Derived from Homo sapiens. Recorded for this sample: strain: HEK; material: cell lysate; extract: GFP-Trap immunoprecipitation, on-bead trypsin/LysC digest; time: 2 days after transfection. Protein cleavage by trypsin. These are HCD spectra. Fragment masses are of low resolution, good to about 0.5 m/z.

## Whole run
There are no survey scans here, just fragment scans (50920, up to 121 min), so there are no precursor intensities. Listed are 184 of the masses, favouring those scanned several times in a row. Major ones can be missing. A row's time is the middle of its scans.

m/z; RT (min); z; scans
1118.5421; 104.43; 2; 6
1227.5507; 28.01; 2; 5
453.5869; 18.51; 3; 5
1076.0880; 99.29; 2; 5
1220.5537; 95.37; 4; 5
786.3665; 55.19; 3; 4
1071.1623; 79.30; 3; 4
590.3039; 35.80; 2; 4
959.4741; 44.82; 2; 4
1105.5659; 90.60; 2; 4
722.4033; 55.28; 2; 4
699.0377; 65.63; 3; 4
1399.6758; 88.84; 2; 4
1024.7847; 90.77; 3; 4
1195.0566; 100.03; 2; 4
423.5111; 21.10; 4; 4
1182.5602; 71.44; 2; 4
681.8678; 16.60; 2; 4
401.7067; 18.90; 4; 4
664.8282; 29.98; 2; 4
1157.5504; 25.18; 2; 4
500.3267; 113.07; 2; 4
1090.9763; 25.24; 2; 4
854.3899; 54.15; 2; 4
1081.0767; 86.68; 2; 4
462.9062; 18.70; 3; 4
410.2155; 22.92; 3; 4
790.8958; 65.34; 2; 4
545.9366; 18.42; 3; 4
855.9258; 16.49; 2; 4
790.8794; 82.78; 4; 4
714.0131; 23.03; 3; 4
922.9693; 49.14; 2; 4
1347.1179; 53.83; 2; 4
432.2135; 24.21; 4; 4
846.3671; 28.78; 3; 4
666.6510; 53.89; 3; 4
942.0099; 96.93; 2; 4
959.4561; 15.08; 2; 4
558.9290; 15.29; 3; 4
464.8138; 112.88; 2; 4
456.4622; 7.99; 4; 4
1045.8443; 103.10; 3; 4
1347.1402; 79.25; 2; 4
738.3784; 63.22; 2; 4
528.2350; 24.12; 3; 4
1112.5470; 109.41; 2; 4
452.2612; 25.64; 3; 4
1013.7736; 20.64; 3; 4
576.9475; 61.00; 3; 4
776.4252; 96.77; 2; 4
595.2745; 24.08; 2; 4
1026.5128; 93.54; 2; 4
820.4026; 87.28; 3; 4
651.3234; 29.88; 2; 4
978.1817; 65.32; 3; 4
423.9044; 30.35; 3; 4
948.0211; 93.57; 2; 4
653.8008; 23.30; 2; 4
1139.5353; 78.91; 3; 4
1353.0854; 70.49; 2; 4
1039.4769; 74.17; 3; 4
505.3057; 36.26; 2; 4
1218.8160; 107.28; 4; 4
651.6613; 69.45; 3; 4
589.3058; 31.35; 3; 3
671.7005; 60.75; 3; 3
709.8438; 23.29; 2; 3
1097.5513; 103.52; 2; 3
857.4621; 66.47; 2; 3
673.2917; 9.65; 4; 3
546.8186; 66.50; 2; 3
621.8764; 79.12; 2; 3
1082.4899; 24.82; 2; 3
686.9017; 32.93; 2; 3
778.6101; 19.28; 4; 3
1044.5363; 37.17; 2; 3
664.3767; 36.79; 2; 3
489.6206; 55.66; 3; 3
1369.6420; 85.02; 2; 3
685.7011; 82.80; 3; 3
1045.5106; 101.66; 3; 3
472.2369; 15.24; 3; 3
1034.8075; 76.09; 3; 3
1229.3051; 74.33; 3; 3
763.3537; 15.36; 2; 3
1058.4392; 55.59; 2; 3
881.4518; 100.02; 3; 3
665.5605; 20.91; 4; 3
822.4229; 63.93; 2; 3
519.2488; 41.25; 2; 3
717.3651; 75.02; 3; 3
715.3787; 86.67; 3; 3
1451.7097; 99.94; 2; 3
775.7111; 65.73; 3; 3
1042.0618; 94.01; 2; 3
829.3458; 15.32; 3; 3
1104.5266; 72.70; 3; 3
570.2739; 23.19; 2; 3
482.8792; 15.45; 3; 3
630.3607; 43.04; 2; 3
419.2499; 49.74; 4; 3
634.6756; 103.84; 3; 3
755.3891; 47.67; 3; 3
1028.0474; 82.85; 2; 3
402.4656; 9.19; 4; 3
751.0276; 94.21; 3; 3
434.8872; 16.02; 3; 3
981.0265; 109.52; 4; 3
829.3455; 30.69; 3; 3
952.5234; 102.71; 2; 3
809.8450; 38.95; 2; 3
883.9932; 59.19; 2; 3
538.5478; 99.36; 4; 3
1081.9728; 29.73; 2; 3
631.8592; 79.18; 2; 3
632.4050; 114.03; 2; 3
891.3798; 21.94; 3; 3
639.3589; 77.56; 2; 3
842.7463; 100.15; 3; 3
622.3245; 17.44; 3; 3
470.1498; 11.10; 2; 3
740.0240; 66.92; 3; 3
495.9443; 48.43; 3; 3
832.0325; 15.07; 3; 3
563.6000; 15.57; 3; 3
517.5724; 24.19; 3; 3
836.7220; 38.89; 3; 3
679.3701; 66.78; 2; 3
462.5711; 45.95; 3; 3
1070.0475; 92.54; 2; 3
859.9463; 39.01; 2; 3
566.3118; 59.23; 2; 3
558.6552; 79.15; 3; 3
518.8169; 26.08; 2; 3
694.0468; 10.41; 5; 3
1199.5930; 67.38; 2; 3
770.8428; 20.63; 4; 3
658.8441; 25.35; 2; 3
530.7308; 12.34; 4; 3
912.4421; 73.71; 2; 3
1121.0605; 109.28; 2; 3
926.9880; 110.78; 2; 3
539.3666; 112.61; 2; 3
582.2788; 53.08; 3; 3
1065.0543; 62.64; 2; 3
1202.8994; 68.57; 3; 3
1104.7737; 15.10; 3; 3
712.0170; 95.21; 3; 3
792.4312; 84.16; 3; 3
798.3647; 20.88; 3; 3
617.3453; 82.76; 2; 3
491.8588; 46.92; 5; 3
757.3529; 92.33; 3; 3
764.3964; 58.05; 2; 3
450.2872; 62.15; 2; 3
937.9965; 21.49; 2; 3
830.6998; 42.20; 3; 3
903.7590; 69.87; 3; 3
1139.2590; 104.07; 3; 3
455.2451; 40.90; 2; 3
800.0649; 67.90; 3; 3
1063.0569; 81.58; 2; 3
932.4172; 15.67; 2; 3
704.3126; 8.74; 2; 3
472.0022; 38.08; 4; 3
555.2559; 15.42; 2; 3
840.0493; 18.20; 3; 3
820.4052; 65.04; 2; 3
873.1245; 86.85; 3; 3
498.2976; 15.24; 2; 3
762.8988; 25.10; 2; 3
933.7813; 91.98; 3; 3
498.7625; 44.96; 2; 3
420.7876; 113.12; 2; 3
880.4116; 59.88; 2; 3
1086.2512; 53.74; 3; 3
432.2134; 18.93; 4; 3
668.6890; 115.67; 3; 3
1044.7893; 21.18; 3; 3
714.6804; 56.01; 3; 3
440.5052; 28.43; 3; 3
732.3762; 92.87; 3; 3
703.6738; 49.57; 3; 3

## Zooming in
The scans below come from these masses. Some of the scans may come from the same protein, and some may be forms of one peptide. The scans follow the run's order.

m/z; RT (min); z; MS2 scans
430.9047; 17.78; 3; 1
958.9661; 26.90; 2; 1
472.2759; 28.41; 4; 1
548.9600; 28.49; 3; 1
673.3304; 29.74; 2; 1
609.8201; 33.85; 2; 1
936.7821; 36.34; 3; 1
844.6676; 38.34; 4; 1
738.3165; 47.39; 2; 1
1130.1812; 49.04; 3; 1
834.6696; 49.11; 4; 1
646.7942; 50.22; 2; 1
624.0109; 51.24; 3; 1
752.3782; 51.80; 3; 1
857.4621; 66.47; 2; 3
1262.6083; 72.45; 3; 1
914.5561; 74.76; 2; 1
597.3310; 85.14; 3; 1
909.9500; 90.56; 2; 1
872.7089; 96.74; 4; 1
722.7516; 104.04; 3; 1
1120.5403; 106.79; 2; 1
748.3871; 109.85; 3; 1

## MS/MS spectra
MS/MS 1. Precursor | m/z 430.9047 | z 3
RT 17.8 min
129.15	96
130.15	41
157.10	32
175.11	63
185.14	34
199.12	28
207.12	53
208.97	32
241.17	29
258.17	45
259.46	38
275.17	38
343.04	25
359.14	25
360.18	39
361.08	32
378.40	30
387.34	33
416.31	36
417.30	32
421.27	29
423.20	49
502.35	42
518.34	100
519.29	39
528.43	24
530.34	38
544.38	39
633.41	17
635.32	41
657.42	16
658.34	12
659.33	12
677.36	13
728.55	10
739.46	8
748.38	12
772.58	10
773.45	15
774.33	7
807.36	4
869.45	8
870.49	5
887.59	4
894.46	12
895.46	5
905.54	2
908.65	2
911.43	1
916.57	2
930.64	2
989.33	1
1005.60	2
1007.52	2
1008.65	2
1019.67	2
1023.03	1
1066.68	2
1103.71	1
Peak identities: y1 +R (175.11), y3 +FV (421.27), y4 +P (518.34), y5 +D (633.41), y8 +MLK (1005.60), b4 (530.34), b6 +KD (773.45), b6²⁺ (387.34), b7 +P (870.49), y1-H2O (157.10), b6-H2O²⁺ (378.40), a1 (129.15), a2 (258.17), y4+i (519.29), b6+i (774.33)
Possible peptides:
1. REMLKDPFVR: confident, 99%
Protein: Serine/threonine-protein kinase MRCK gamma (CDC42BPG, Q6DT37)

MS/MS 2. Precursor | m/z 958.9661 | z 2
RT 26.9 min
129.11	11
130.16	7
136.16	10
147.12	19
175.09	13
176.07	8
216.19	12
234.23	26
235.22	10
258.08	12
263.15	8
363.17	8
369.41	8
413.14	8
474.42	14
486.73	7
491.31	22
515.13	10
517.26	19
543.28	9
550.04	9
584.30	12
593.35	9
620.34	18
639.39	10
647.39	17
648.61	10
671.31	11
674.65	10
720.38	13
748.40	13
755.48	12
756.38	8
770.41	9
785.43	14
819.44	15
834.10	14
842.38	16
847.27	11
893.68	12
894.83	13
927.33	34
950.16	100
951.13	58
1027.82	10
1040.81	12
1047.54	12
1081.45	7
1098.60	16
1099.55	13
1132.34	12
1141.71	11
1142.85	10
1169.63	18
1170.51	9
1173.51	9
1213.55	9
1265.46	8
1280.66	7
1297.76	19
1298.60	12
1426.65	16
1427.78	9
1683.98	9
Peak identities: y1 +K (147.12), y2 +S (234.23), y3 +E (363.17), y4 +Q (491.31), y5 +E (620.34), y6 +Q (748.40), y7 +A (819.44), b2 +EQ (258.08), b4 +ER (543.28), b6 +LE (785.43), b9 +AEL (1098.60), b9²⁺ (550.04), b10 +A (1169.63), b11 +Q (1297.76), b12 +E (1426.65), y1-H2O (129.11), y2-H2O (216.19), b5-NH3 (639.39), b9-NH3 (1081.45), b11-NH3 (1280.66), prec-H2O²⁺ (950.16), b9+i (1099.55), b10+i (1170.51), b11+i (1298.60), b12+i (1427.78)
Possible peptides:
1. EQERLEAELAQEQESK: confident, 99%
Protein: Serine/threonine-protein kinase MRCK gamma (CDC42BPG, Q6DT37)

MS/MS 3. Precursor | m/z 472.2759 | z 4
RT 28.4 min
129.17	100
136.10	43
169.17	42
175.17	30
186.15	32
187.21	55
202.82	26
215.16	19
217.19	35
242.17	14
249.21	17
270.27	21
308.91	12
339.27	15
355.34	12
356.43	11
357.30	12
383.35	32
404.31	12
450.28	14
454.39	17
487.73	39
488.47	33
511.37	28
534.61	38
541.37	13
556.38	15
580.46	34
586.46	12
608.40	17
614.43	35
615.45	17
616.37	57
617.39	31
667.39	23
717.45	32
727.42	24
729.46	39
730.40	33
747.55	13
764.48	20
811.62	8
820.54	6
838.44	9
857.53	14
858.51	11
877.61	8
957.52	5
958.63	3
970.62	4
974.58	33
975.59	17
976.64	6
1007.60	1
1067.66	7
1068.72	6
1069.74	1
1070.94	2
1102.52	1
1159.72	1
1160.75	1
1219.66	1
Peak identities: y3 +FRK (450.28), y6 +GEQ (764.48), y7 +L (877.61), y8 +P (974.58), y8²⁺ (487.73), y10 +GK (1159.72), y10²⁺ (580.46), b2 +RL (270.27), b3 +I (383.35), b4 +A (454.39), b5 +G (511.37), b6 +C (614.43), b7 +I (727.42), y8-NH3 (957.52), a2 (242.17), a3 (355.34), a6 (586.46), a1 or y1-H2O (129.17), b6+i (615.45), y8-NH3+i (958.63), y8+i (975.59)
Possible peptides:
1. RLIAGCIGKPLGEQFRK: probable, 90%
Protein: Exportin-5 (XPO5, Q9HAV4)

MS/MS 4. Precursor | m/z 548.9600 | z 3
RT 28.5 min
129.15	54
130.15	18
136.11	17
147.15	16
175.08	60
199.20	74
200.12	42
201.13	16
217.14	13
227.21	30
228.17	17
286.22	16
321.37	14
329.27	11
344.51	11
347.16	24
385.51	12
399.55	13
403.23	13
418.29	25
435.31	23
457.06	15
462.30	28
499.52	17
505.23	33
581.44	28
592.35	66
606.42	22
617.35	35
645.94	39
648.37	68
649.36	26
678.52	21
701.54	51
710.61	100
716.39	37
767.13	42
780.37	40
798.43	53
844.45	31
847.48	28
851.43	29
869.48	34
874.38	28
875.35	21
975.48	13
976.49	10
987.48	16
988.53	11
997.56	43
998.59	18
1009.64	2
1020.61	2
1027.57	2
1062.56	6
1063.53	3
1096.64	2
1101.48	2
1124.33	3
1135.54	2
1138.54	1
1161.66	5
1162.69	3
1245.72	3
Peak identities: y1 +R (175.08), y4 +SLS (462.30), y6 +VS (648.37), y8 +AQ (847.48), b3²⁺ +AAQ (136.11), b7 (798.43), b7²⁺ (399.55), b8 +A (869.48), b8²⁺ (435.31), b9 +Q (997.56), b9²⁺ (499.52), b10 +V (1096.64), b11²⁺ +S (592.35), b7-H2O (780.37), b8-H2O (851.43), y6+i (649.36), b9+i (998.59)
Possible peptides:
1. AAQRELEAQVSSLSR: confident, 99%
Protein: Serine/threonine-protein kinase MRCK gamma (CDC42BPG, Q6DT37)

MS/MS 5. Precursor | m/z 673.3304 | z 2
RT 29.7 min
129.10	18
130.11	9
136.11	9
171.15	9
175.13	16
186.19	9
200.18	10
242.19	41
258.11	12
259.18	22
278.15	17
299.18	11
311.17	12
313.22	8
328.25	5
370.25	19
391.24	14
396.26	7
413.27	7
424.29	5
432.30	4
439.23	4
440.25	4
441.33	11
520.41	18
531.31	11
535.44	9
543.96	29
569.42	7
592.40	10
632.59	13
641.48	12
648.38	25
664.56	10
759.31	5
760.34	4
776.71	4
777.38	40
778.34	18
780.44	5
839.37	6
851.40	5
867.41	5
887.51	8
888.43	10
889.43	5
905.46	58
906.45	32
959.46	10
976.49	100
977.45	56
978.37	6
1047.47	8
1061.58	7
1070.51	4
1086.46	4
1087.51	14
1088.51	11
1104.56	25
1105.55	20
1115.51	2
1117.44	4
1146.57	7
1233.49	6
Peak identities: y1 +R (175.13), y2 +C (278.15), y3 +L (391.24), y4 +E (520.41), y5 +Q (648.38), y6 +E (777.38), y7 +Q (905.46), y8 +A (976.49), y9 +Q (1104.56), b2 +AG (129.10), b3 +L (242.19), b4 +Q (370.25), b5 +A (441.33), b6 +Q (569.42), y6-H2O (759.31), y7-H2O (887.51), y7-NH3 (888.43), y8-NH3 (959.46), y9-H2O (1086.46), y9-NH3 (1087.51), y9-H2O²⁺ (543.96), b5-NH3 (424.29), a5 (413.27), prec-H2O²⁺ (664.56), y6+i (778.34), y7-NH3+i (889.43), y7+i (906.45), y8+i (977.45), y9-NH3+i (1088.51), y9+i (1105.55)
Possible peptides:
1. AGLQAQEQELCR: probable, 90%
Protein: Serine/threonine-protein kinase MRCK gamma (CDC42BPG, Q6DT37)

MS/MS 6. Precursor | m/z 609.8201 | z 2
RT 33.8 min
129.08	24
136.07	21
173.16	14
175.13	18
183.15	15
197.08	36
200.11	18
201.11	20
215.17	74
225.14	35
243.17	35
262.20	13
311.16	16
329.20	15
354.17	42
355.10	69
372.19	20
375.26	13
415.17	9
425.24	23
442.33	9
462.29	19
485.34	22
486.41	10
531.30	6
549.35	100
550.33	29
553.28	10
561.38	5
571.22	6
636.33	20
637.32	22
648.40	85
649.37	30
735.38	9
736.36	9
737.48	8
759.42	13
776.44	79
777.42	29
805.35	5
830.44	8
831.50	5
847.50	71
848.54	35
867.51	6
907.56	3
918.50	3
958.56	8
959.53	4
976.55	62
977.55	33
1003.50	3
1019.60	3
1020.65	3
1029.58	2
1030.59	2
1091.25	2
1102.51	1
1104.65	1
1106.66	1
Against scan 4, the neutral mass is about 426.23 Da lighter. Shared peaks include scan 4's y1, y4, y6 and y8. Shifted by that mass: that scan's b7 to 372.19 (b3 here), b9 to 571.22 (b5 here).
Peak identities: y1 +R (175.13), y2 +S (262.20), y3 +L (375.26), y4 +S (462.29), y5 +S (549.35), y6 +V (648.40), y7 +Q (776.44), y8 +A (847.50), y9 +E (976.55), b2 +EL (243.17), b3 +E (372.19), b5 +AQ (571.22), y5-H2O (531.30), y7-NH3 (759.42), y8-NH3 (830.44), y9-H2O (958.56), b2-H2O (225.14), b3-H2O (354.17), b4-H2O (425.24), b5-H2O (553.28), a2 (215.17), a4 or y8-H2O²⁺ (415.17), y5+i (550.33), y6+i (649.37), y7+i (777.42), y8-NH3+i (831.50), y8+i (848.54), y9+i (977.55)
Possible peptides:
1. ELEAQVSSLSR: confident, 99%
Protein: Serine/threonine-protein kinase MRCK gamma (CDC42BPG, Q6DT37)

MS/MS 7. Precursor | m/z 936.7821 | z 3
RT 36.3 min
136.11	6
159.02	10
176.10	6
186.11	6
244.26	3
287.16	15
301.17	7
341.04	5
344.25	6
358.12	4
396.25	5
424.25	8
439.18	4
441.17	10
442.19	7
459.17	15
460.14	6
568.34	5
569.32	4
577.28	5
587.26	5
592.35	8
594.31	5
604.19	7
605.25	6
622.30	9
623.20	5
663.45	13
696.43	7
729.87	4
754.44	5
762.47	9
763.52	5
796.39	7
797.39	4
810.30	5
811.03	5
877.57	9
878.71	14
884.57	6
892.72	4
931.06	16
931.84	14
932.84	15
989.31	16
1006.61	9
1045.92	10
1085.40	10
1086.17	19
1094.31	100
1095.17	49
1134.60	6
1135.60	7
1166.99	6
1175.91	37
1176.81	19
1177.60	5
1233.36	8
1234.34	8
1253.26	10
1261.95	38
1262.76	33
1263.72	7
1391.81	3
Peak identities: y5 (592.35), y6 +A (663.45), y7 +V (762.47), y8 +D (877.57), y9 +E (1006.61), y10 +Q (1134.60), y12 +KE (1391.81), y12²⁺ (696.43), y17²⁺ (989.31), y18²⁺ +L (1045.92), y19²⁺ +P (1094.31), y20²⁺ +Y (1175.91), y21²⁺ +D (1233.36), y22²⁺ +G (1261.95), b2 +TG (159.02), b3 +Q (287.16), b4 +G (344.25), b5 +D (459.17), b6 +Y (622.30), b5-H2O (441.17), b6-H2O (604.19), a6 (594.31), prec-H2O³⁺ (931.06), imm Y (136.11), b5+i (460.14), y7+i (763.52)
Possible peptides:
1. TGQGDYPLNNELDKEQEDVASTTRK: confident, 99%
Protein: E3 UFM1-protein ligase 1 (UFL1, O94874)

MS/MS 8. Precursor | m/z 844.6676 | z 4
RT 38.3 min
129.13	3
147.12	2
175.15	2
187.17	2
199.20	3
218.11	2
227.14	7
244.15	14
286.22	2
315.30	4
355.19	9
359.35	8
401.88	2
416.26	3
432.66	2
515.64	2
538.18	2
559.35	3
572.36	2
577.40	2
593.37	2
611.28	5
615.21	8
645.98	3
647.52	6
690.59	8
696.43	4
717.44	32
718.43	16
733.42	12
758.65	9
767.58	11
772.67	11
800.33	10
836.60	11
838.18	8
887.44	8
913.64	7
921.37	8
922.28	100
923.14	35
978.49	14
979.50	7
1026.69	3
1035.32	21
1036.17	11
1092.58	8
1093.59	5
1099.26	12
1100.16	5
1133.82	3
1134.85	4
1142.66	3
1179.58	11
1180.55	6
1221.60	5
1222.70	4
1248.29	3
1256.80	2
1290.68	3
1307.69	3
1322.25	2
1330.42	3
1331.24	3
Peak identities: y1 +K (147.12), y2 +P (244.15), y3 +A (315.30), y4 +T (416.26), y7 +PCT (717.44), y7²⁺ (359.35), y9 +GF (921.37), y10 +G (978.49), y11 +N (1092.58), y12 +S (1179.58), y13 +Q (1307.69), y15²⁺ +PE (767.58), b2 +RE (286.22), b4 +YK (577.40), b6²⁺ +PK (401.88), b12²⁺ (772.67), b15²⁺ +LGE (922.28), b15³⁺ (615.21), b17²⁺ +PE (1035.32), b17³⁺ (690.59), b18²⁺ +Q (1099.26), b18³⁺ (733.42), b19²⁺ +S (1142.66), b20³⁺ +N (800.33), b22²⁺ +GG (1256.80), b22³⁺ (838.18), b23²⁺ +F (1330.42), y2-NH3 (227.14), y13-NH3 (1290.68), b4-H2O (559.35), y7+i (718.43), y10+i (979.50), y11+i (1093.59), y12+i (1180.55)
Possible peptides:
1. REYKPKPREPFDLGEPEQSNGGFPCTTAPK: probable, 90%
Protein: Endophilin-A2 (SH3GL1, Q99961)

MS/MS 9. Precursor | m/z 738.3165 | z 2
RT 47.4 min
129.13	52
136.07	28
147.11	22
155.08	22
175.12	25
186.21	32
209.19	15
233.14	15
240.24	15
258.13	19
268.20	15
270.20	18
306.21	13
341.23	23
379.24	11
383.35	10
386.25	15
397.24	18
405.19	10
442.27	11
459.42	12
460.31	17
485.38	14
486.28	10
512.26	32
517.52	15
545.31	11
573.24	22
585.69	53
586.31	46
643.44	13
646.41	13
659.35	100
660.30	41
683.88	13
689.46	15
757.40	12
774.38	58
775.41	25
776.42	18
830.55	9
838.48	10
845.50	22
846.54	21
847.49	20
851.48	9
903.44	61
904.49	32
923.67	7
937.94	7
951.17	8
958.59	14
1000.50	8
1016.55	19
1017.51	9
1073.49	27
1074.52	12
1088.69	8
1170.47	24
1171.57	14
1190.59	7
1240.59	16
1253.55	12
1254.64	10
Peak identities: y1 +R (175.12), y4 +GLN (459.42), y6 +PC (659.35), y7 +D (774.38), y8 +E (903.44), y9 +L (1016.55), y10 +G (1073.49), y11 +P (1170.47), y11²⁺ (585.69), y12²⁺ +D (643.44), b3 +SCD (306.21), b5 +PG (460.31), b6 +L (573.24), y4-NH3 or b5-H2O (442.27), y5-NH3 or a6 (545.31), y6+i (660.30), y7+i (775.41), y8+i (904.49), y9+i (1017.51), y10+i (1074.52), y11+i (1171.57)
Possible peptides:
1. SCDPGLEDPCGLNR: probable, 90%
Protein: Exportin-5 (XPO5, Q9HAV4)

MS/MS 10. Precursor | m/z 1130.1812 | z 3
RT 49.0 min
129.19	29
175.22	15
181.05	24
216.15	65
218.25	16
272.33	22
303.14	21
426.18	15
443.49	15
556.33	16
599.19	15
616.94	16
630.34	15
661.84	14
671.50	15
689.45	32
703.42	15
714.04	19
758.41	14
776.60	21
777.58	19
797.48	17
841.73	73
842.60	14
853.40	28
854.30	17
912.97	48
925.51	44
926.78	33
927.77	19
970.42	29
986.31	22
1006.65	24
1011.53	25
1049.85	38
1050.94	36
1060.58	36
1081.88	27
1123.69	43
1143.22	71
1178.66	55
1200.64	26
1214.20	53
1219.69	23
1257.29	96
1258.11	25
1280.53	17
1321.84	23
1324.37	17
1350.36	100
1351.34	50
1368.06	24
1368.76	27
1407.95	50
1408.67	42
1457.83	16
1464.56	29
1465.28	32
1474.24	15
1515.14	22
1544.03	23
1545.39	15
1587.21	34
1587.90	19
Peak identities: y1 +R (175.22), y2 +P (272.33), y6 (630.34), y11 (1123.69), y20²⁺ (1006.65), y21²⁺ +S (1049.85), y22²⁺ +W (1143.22), y23²⁺ +A (1178.66), y24²⁺ +A (1214.20), y28²⁺ (1407.95), y29²⁺ +L (1464.56), y30²⁺ +T (1515.14), y31²⁺ +G (1544.03), y32²⁺ +S (1587.21), b2 +SQ (216.15), b3 +S (303.14), b7 (689.45), b6-H2O (556.33), y20³⁺ or b7-H2O (671.50)
Possible peptides:
1. SQSGTLDGESAAWSASGEDSRGQ(+0.98)PEGPLPSSSPR: likely, 75%
2. anything else: unlikely, 25%
Protein: Tuberin (TSC2, P49815), if the peptide is right

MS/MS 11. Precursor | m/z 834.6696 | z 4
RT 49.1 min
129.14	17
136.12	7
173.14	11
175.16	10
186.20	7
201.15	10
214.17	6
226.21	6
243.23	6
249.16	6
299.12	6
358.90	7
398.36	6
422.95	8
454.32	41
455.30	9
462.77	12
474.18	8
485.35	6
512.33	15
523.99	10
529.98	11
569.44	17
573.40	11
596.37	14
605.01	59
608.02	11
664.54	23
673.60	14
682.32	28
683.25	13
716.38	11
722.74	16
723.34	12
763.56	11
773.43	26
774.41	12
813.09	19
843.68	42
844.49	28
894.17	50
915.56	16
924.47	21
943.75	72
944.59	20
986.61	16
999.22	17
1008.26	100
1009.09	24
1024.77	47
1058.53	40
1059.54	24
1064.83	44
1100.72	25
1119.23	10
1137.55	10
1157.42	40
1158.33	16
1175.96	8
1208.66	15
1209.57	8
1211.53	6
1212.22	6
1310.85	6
Peak identities: y1 +R (175.16), y5 (716.38), y5²⁺ (358.90), y6 +G (773.43), y7²⁺ +A (422.95), y8 +A (915.56), y9 +A (986.61), y15²⁺ (843.68), y16²⁺ +T (894.17), y17²⁺ +V (943.75), y18²⁺ +E (1008.26), y19²⁺ +L (1064.83), y21²⁺ +NA (1157.42), b2 +TV (201.15), b8 (924.47), b8²⁺ (462.77), b9²⁺ +V (512.33), b10 +N (1137.55), b10²⁺ (569.44), b11 +A (1208.66), b11²⁺ (605.01), b20²⁺ (1119.23), b21²⁺ +I (1175.96), b22²⁺ +A (1211.53), b25²⁺ +AAG (1310.85), y18-H2O²⁺ (999.22), a2 (173.14), imm Y (136.12), y6+i (774.41), b11+i (1209.57)
Possible peptides:
1. TVQHQDSQVNALEVTPDRSMIAAAGYQHIR: confident, 99%
Protein: Target of rapamycin complex subunit LST8 (MLST8, Q9BVC4)

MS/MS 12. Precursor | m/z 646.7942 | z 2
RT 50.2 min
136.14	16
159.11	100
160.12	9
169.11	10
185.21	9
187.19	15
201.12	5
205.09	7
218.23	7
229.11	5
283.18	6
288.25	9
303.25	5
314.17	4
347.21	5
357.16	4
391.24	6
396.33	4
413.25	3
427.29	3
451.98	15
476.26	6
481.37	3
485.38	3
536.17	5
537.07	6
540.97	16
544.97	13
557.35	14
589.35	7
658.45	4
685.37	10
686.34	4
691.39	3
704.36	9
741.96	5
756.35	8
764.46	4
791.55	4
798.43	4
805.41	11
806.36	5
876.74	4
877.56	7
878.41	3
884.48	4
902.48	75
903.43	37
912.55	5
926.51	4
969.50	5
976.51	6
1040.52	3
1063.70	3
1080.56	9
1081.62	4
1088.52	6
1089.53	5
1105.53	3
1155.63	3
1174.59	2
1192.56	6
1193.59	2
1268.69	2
Peak identities: y2 +AK (218.23), y3 +E (347.21), y4 +E (476.26), y6 +DL (704.36), y7 +T (805.41), y8 +P (902.48), y8²⁺ (451.98), y9 +W (1088.52), y9²⁺ (544.97), b2 +TC (205.09), b3 +W (391.24), y2-NH3 (201.12), y8-H2O (884.48), y10-NH3 (1174.59), b2-H2O (187.19), imm W (159.11), y7+i (806.36), y8+i (903.43), y9+i (1089.53)
Possible peptides:
1. TCWPTDLEEAK: probable, 90%
Protein: Exportin-5 (XPO5, Q9HAV4)

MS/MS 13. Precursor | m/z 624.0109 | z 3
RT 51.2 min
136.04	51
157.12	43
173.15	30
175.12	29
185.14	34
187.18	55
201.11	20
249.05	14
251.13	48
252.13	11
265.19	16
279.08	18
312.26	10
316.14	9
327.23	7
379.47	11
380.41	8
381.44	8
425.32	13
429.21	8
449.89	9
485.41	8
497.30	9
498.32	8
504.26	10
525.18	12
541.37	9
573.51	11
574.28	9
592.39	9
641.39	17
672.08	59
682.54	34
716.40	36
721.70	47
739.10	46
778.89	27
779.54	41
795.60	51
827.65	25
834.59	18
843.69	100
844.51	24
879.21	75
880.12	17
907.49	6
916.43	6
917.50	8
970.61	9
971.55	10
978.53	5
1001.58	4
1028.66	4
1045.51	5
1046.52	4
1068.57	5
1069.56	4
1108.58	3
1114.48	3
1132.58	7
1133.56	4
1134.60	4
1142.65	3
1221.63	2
Peak identities: y1 +R (175.12), y5²⁺ (327.23), y9 (1142.65), y11²⁺ +VT (672.08), y12²⁺ +V (721.70), y13²⁺ +D (778.89), y14²⁺ +E (843.69), y15²⁺ +A (879.21), b2 +LA (185.14), b4 +ED (429.21), y8-NH3 (978.53), y14-H2O²⁺ (834.59), a2 or y1-H2O (157.12)
Possible peptides:
1. LAEDVVTFQTLPPQRR: confident, 99%
Protein: Exportin-5 (XPO5, Q9HAV4)

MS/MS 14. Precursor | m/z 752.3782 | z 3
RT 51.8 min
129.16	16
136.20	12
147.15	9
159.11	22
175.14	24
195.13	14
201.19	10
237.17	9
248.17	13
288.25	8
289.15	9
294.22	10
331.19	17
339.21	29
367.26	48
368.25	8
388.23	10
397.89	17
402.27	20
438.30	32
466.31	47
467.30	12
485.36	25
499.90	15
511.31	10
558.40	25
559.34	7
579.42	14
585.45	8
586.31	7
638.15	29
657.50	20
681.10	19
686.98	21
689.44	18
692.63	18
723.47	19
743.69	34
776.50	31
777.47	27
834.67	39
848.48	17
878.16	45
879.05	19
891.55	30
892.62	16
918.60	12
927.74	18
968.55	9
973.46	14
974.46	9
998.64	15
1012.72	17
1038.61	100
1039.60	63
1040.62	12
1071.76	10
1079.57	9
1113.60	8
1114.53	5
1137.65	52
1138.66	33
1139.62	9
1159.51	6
Peak identities: y1 +R (175.14), y5 (558.40), y6 +V (657.50), y7²⁺ +H (397.89), y9 +GF (998.64), y9²⁺ (499.90), y10 +D (1113.60), y15²⁺ (834.67), y16²⁺ +S (878.16), y17²⁺ +V (927.74), y20²⁺ +CNA (1071.76), b4 (402.27), b19²⁺ (1012.72), y7-H2O (776.50), y3 or b3 (331.19), y5+i (559.34), y10+i (1114.53)
Possible peptides:
1. ICNAVSPDKDVDGFHVINVGR: probable, 90%
Protein: Bifunctional methylenetetrahydrofolate dehydrogenase/cyclohydrolase, mitochondrial (MTHFD2, P13995)

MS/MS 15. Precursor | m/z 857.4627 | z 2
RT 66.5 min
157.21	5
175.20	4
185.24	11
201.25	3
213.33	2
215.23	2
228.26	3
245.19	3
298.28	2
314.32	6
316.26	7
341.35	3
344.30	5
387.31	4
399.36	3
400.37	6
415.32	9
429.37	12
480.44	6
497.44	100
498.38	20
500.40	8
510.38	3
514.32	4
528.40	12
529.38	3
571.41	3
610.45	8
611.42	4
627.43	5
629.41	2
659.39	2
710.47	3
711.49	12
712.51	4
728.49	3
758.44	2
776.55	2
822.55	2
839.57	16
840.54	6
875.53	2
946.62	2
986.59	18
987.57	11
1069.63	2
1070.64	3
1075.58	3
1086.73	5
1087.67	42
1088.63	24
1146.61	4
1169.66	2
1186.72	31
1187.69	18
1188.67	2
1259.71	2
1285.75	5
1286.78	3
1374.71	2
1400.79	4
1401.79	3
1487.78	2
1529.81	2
Compared with scan 13, the neutral mass is about 156.10 Da lighter. Recurring here: scan 13's b2, b4 and y1. Shifted by that mass: that scan's y9 to 986.59 (y8 here).
Peak identities: y1 +R (175.20), y3 +PQ (400.37), y4 +P (497.44), y5 +L (610.45), y6 +T (711.49), y7 +Q (839.57), y8 +F (986.59), y9 +T (1087.67), y10 +V (1186.72), y11 +V (1285.75), y12 +D (1400.79), b2 +LA (185.24), b3 +E (314.32), b4 +D (429.37), b5 +V (528.40), b6 +V (627.43), b7 +T (728.49), b8 +F (875.53), y4-NH3 (480.44), y7-NH3 (822.55), y9-H2O (1069.63), y9-NH3 (1070.64), b5-H2O (510.38), b7-H2O (710.47), b10-H2O (1086.73), a5 (500.40), y4+i (498.38), b5+i (529.38), y5+i (611.42), y6+i (712.51), y7+i (840.54), y8+i (987.57), y9+i (1088.63), y10+i (1187.69), y12+i (1401.79)
Possible peptides:
1. LAEDVVTFQTLPPQR: confident, 99%
Protein: Exportin-5 (XPO5, Q9HAV4)

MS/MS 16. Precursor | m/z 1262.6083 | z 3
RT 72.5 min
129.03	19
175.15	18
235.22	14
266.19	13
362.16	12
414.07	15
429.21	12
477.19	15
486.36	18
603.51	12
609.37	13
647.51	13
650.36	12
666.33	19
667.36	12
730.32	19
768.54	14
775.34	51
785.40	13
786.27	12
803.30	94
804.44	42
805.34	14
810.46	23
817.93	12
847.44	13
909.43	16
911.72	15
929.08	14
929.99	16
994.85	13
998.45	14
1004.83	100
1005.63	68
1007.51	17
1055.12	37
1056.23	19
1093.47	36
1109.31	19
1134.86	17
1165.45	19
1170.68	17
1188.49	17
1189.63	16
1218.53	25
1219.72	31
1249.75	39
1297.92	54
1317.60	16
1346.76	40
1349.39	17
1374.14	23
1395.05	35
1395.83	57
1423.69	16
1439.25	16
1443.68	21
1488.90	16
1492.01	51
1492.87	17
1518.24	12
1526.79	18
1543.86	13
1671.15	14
Peak identities: no assignments
Possible peptides: none found

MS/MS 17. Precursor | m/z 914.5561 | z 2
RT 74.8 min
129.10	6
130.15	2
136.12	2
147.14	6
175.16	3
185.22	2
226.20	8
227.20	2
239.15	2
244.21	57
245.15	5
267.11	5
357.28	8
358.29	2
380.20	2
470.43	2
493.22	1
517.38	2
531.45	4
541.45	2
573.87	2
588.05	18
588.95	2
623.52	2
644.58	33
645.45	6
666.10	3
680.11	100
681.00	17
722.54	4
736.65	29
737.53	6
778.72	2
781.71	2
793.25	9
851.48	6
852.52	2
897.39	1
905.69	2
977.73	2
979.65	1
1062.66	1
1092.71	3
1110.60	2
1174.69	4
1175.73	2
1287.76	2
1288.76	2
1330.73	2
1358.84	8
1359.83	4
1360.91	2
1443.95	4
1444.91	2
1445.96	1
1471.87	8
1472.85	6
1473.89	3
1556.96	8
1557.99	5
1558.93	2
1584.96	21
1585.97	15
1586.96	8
Peak identities: y1 +K (147.14), y2 +P (244.21), y3 +I (357.28), y4 +I (470.43), y5 +A (541.45), y9 (977.73), y10 +D (1092.71), b2 +HE (267.11), b3 +I (380.20), b7 (851.48), b9²⁺ +PL (531.45), b10 +L (1174.69), b10²⁺ (588.05), b11 +L (1287.76), b11²⁺ (644.58), b12 +A (1358.84), b12²⁺ (680.11), b13 +I (1471.87), b13²⁺ (736.65), b14 +I (1584.96), b14²⁺ (793.25), y1-H2O (129.10), y2-H2O (226.20), a2 (239.15), a13 (1443.95), a14 (1556.96), y3+i (358.29), b7+i (852.52), b10+i (1175.73), b11+i (1288.76), b12+i (1359.83), b13+i (1472.85), b14+i (1585.97)
Possible peptides:
1. HEILSRDPLLLAIIPK: confident, 99%
Protein: Exportin-5 (XPO5, Q9HAV4)

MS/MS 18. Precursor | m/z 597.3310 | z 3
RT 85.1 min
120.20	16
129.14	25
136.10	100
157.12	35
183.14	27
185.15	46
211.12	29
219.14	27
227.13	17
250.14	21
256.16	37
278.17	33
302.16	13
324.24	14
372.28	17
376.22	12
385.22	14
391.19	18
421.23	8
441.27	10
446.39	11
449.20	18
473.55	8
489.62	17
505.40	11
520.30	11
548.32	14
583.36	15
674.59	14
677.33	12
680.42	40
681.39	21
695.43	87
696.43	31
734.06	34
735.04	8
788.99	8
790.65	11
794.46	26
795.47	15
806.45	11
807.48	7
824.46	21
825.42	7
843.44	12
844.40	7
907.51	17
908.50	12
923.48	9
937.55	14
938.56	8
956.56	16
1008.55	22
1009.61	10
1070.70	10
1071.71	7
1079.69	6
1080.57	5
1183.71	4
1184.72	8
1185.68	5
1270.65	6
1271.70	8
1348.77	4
Peak identities: y3 +CIR (391.19), y6 +WEH (843.44), y7 +L (956.56), y9 +NI (1183.71), y10 +S (1270.65), y12²⁺ +PV (734.06), y12³⁺ (489.62), y13²⁺ +L (790.65), b2 +IP (211.12), b3 +L (324.24), b4 +P (421.23), b5 +V (520.30), y1-H2O (157.12), y9-H2O²⁺ (583.36), a2 (183.14), y6+i (844.40)
Possible peptides:
1. IPLPVSNILWEHCIR: probable, 90%
Protein: Syndetin (VPS50, Q96JG6)

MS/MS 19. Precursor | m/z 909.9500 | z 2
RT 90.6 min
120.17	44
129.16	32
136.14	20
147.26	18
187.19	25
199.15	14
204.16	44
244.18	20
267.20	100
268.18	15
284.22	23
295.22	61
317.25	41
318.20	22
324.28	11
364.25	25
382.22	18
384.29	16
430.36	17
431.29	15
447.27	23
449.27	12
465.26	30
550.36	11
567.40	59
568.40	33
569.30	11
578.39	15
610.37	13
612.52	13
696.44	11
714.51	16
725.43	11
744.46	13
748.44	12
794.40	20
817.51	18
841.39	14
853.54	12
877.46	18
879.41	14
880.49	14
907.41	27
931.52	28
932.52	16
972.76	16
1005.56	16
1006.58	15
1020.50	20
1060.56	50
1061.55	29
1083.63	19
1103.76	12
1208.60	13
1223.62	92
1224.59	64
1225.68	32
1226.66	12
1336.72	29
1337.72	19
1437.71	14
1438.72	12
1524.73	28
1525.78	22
Peak identities: y1 +K (147.26), y2 +G (204.16), y3 +L (317.25), y4 +I (430.36), y5 +H (567.40), y6 +F (714.51), y7 +C (817.51), y8 +N (931.52), y9 +E (1060.56), y10 +Y (1223.62), y10²⁺ (612.52), y11 +L (1336.72), y12 +T (1437.71), y13 +S (1524.73), b2 +FF (295.22), b3 +S (382.22), y1-H2O (129.16), y2-NH3 (187.19), y5-NH3 (550.36), y6-H2O (696.44), b3-H2O (364.25), b4-H2O (465.26), b5-H2O (578.39), a2 (267.20), imm Y (136.14), y8+i (932.52), y9+i (1061.55), y10+i (1224.59), y11+i (1337.72), y12+i (1438.72), y13+i (1525.78)
Possible peptides:
1. FFSTLYENCFHILGK: probable, 90%
Protein: Exportin-5 (XPO5, Q9HAV4)

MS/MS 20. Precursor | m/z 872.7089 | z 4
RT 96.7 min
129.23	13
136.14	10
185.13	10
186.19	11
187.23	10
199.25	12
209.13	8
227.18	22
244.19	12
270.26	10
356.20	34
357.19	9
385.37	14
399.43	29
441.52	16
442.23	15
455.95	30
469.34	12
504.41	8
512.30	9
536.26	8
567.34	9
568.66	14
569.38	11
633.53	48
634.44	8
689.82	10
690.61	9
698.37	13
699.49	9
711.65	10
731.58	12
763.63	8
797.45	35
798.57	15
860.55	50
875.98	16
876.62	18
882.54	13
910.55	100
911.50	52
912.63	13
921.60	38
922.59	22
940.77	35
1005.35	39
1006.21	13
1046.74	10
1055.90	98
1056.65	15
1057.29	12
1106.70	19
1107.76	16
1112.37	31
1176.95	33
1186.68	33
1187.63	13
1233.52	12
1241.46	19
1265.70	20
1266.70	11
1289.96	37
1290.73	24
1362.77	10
Peak identities: y7 (921.60), y9 +GK (1106.70), y15²⁺ (875.98), y16²⁺ +E (940.77), y17²⁺ +E (1005.35), y18²⁺ +T (1055.90), y19²⁺ +I (1112.37), y20²⁺ +E (1176.95), y21²⁺ +E (1241.46), y22²⁺ +P (1289.96), b2 +AH (209.13), b3 +F (356.20), b4 +R (512.30), b5 +G (569.38), b6 +E (698.37), b7 +V (797.45), b7²⁺ (399.43), b8 +L (910.55), b8²⁺ (455.95), b9²⁺ +P (504.41), b11 +EE (1265.70), b11²⁺ (633.53), y18-H2O²⁺ (1046.74), a8 (882.54), b12²⁺ or b18³⁺ (689.82), y12²⁺ or y5 (711.65), b15-H2O²⁺ or y22³⁺ (860.55), imm Y (136.14), b3+i (357.19), b7+i (798.57), b8+i (911.50), y7+i (922.59), y9+i (1107.76), b11+i (1266.70)
Possible peptides:
1. AHFRGEVLPEEITEESLEESVGKPLYLIFR: confident, 99%
Protein: Integrator complex subunit 3 (INTS3, Q68E01)

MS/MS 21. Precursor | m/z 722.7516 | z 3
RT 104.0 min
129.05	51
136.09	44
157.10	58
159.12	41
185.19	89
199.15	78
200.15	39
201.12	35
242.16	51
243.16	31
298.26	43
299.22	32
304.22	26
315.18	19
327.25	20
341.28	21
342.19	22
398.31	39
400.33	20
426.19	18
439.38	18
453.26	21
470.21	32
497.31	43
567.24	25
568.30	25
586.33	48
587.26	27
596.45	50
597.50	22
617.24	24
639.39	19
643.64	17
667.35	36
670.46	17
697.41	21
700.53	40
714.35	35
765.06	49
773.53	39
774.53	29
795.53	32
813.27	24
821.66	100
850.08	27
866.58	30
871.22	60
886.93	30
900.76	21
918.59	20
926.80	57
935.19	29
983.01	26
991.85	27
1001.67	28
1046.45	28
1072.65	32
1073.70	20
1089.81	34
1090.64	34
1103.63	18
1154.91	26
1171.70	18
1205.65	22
Peak identities: y2 +ER (304.22), y6 (773.53), y8 +DI (1001.67), y9 +A (1072.65), y10 +V (1171.70), y10²⁺ (586.33), y12²⁺ +LD (700.53), y13²⁺ +E (765.06), y14²⁺ +L (821.66), y15²⁺ +V (871.22), y16²⁺ +Q (935.19), y17²⁺ +I (991.85), b2 +AL (185.19), b3 +I (298.26), b4 +Q (426.19), b13²⁺ (697.41), a2 or y1-H2O (157.10), y9+i (1073.70)
Possible peptides:
1. ALIQVLELDVADIKIVEER: confident, 99%
Protein: TELO2-interacting protein 1 homolog (TTI1, O43156)

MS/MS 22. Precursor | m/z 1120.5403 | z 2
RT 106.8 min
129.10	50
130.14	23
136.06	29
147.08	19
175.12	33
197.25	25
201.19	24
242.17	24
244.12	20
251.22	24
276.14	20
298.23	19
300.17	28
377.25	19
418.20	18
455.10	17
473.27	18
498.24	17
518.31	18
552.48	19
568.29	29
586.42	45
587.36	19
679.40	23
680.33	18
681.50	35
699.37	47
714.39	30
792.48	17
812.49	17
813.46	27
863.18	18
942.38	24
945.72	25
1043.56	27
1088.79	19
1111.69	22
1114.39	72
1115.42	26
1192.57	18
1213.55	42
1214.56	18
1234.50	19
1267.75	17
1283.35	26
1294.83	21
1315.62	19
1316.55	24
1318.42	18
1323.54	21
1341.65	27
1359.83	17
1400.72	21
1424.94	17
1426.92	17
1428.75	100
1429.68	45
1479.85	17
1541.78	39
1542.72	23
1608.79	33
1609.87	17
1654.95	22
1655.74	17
Peak identities: y1 +R (175.12), y3 +VC (377.25), y8 (942.38), y9 +T (1043.56), y10 +A (1114.39), y11 +V (1213.55), y12 +Q (1341.65), y13 +S (1428.75), y14 +I (1541.78), y15 +L (1654.95), b2 +AG (129.10), b3 +D (244.12), b5 +QT (473.27), b6 +L (586.42), b7 +L (699.37), b8 +I (812.49), b6-H2O (568.29), b7-H2O (681.50), prec-H2O²⁺ (1111.69), b6+i (587.36), y10+i (1115.42), y11+i (1214.56), y13+i (1429.68), y14+i (1542.72)
Possible peptides:
1. AGDQTLLISQVATSTMMDVCR: probable, 90%
Protein: TELO2-interacting protein 1 homolog (TTI1, O43156)

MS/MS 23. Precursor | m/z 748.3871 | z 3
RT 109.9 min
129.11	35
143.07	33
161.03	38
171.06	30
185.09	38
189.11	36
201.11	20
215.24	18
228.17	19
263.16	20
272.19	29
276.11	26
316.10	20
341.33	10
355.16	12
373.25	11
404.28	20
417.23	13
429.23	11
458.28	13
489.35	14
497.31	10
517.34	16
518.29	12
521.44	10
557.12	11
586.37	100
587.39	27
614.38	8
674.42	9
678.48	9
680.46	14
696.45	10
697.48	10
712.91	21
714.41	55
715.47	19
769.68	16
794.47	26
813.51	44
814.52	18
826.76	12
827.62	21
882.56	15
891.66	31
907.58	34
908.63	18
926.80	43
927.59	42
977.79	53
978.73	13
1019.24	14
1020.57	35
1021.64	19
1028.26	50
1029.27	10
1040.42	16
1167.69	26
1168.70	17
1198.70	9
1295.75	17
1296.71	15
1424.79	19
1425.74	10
Peak identities: y2 +EK (276.11), y3 +K (404.28), y4 +L (517.34), y5 +Y (680.46), y6 +N (794.47), y7 +L (907.58), y8 +L (1020.57), y9 +F (1167.69), y10 +Q (1295.75), y11 +E (1424.79), y11²⁺ (712.91), y12²⁺ +I (769.68), y14²⁺ +ED (891.66), y15²⁺ +A (926.80), y16²⁺ +T (977.79), y17²⁺ +T (1028.26), b2 +ST (189.11), y1-H2O (129.11), y14-H2O²⁺ (882.56), y17-H2O²⁺ (1019.24), b2-H2O (171.06), b3-H2O (272.19), b4-H2O (373.25), a2 (161.03), y7+i (908.63), y8+i (1021.64), y9+i (1168.70), y10+i (1296.71), y11+i (1425.74)
Possible peptides:
1. STTTAEDIEQFLLNYLKEK: confident, 99%
Protein: TELO2-interacting protein 1 homolog (TTI1, O43156)

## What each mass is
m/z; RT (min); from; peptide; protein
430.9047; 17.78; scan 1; REMLKDPFVR; CDC42BPG
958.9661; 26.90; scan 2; EQERLEAELAQEQESK; CDC42BPG
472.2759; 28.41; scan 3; RLIAGCIGKPLGEQFRK; XPO5
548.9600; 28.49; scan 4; AAQRELEAQVSSLSR; CDC42BPG
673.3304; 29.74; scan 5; AGLQAQEQELCR; CDC42BPG
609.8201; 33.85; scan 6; ELEAQVSSLSR; CDC42BPG
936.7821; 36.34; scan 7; TGQGDYPLNNELDKEQEDVASTTRK; UFL1
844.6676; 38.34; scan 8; REYKPKPREPFDLGEPEQSNGGFPCTTAPK; SH3GL1
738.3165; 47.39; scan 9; SCDPGLEDPCGLNR; XPO5
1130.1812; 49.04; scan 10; SQSGTLDGESAAWSASGEDSRGQ(+0.98)PEGPLPSSSPR (uncertain); TSC2, if the peptide is right
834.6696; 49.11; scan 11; TVQHQDSQVNALEVTPDRSMIAAAGYQHIR; MLST8
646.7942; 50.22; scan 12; TCWPTDLEEAK; XPO5
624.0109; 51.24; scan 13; LAEDVVTFQTLPPQRR; XPO5
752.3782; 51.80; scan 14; ICNAVSPDKDVDGFHVINVGR; MTHFD2
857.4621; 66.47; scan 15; LAEDVVTFQTLPPQR; XPO5
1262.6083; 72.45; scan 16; not assigned; -
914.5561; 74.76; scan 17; HEILSRDPLLLAIIPK; XPO5
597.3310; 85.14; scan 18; IPLPVSNILWEHCIR; VPS50
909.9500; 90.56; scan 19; FFSTLYENCFHILGK; XPO5
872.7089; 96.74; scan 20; AHFRGEVLPEEITEESLEESVGKPLYLIFR; INTS3
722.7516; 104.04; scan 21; ALIQVLELDVADIKIVEER; TTI1
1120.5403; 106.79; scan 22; AGDQTLLISQVATSTMMDVCR; TTI1
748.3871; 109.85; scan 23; STTTAEDIEQFLLNYLKEK; TTI1

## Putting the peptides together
- Scans 1, 2, 4, 5 and 6: 5 peptides of Serine/threonine-protein kinase MRCK gamma (CDC42BPG, Q6DT37). These scans cover residues 503-514, 552-566, 648-663 and 1424-1433 of its 1551 residues.
- Scans 3, 9, 12, 13, 15, 17 and 19: 7 peptides of Exportin-5 (XPO5, Q9HAV4). These scans cover residues 160-175, 381-396, 705-718, 735-745, 839-853 and 1152-1168 of its 1204 residues.
- Scans 21, 22 and 23: 3 peptides of TELO2-interacting protein 1 homolog (TTI1, O43156). These scans cover residues 431-449, 660-680 and 802-820 of its 1089 residues.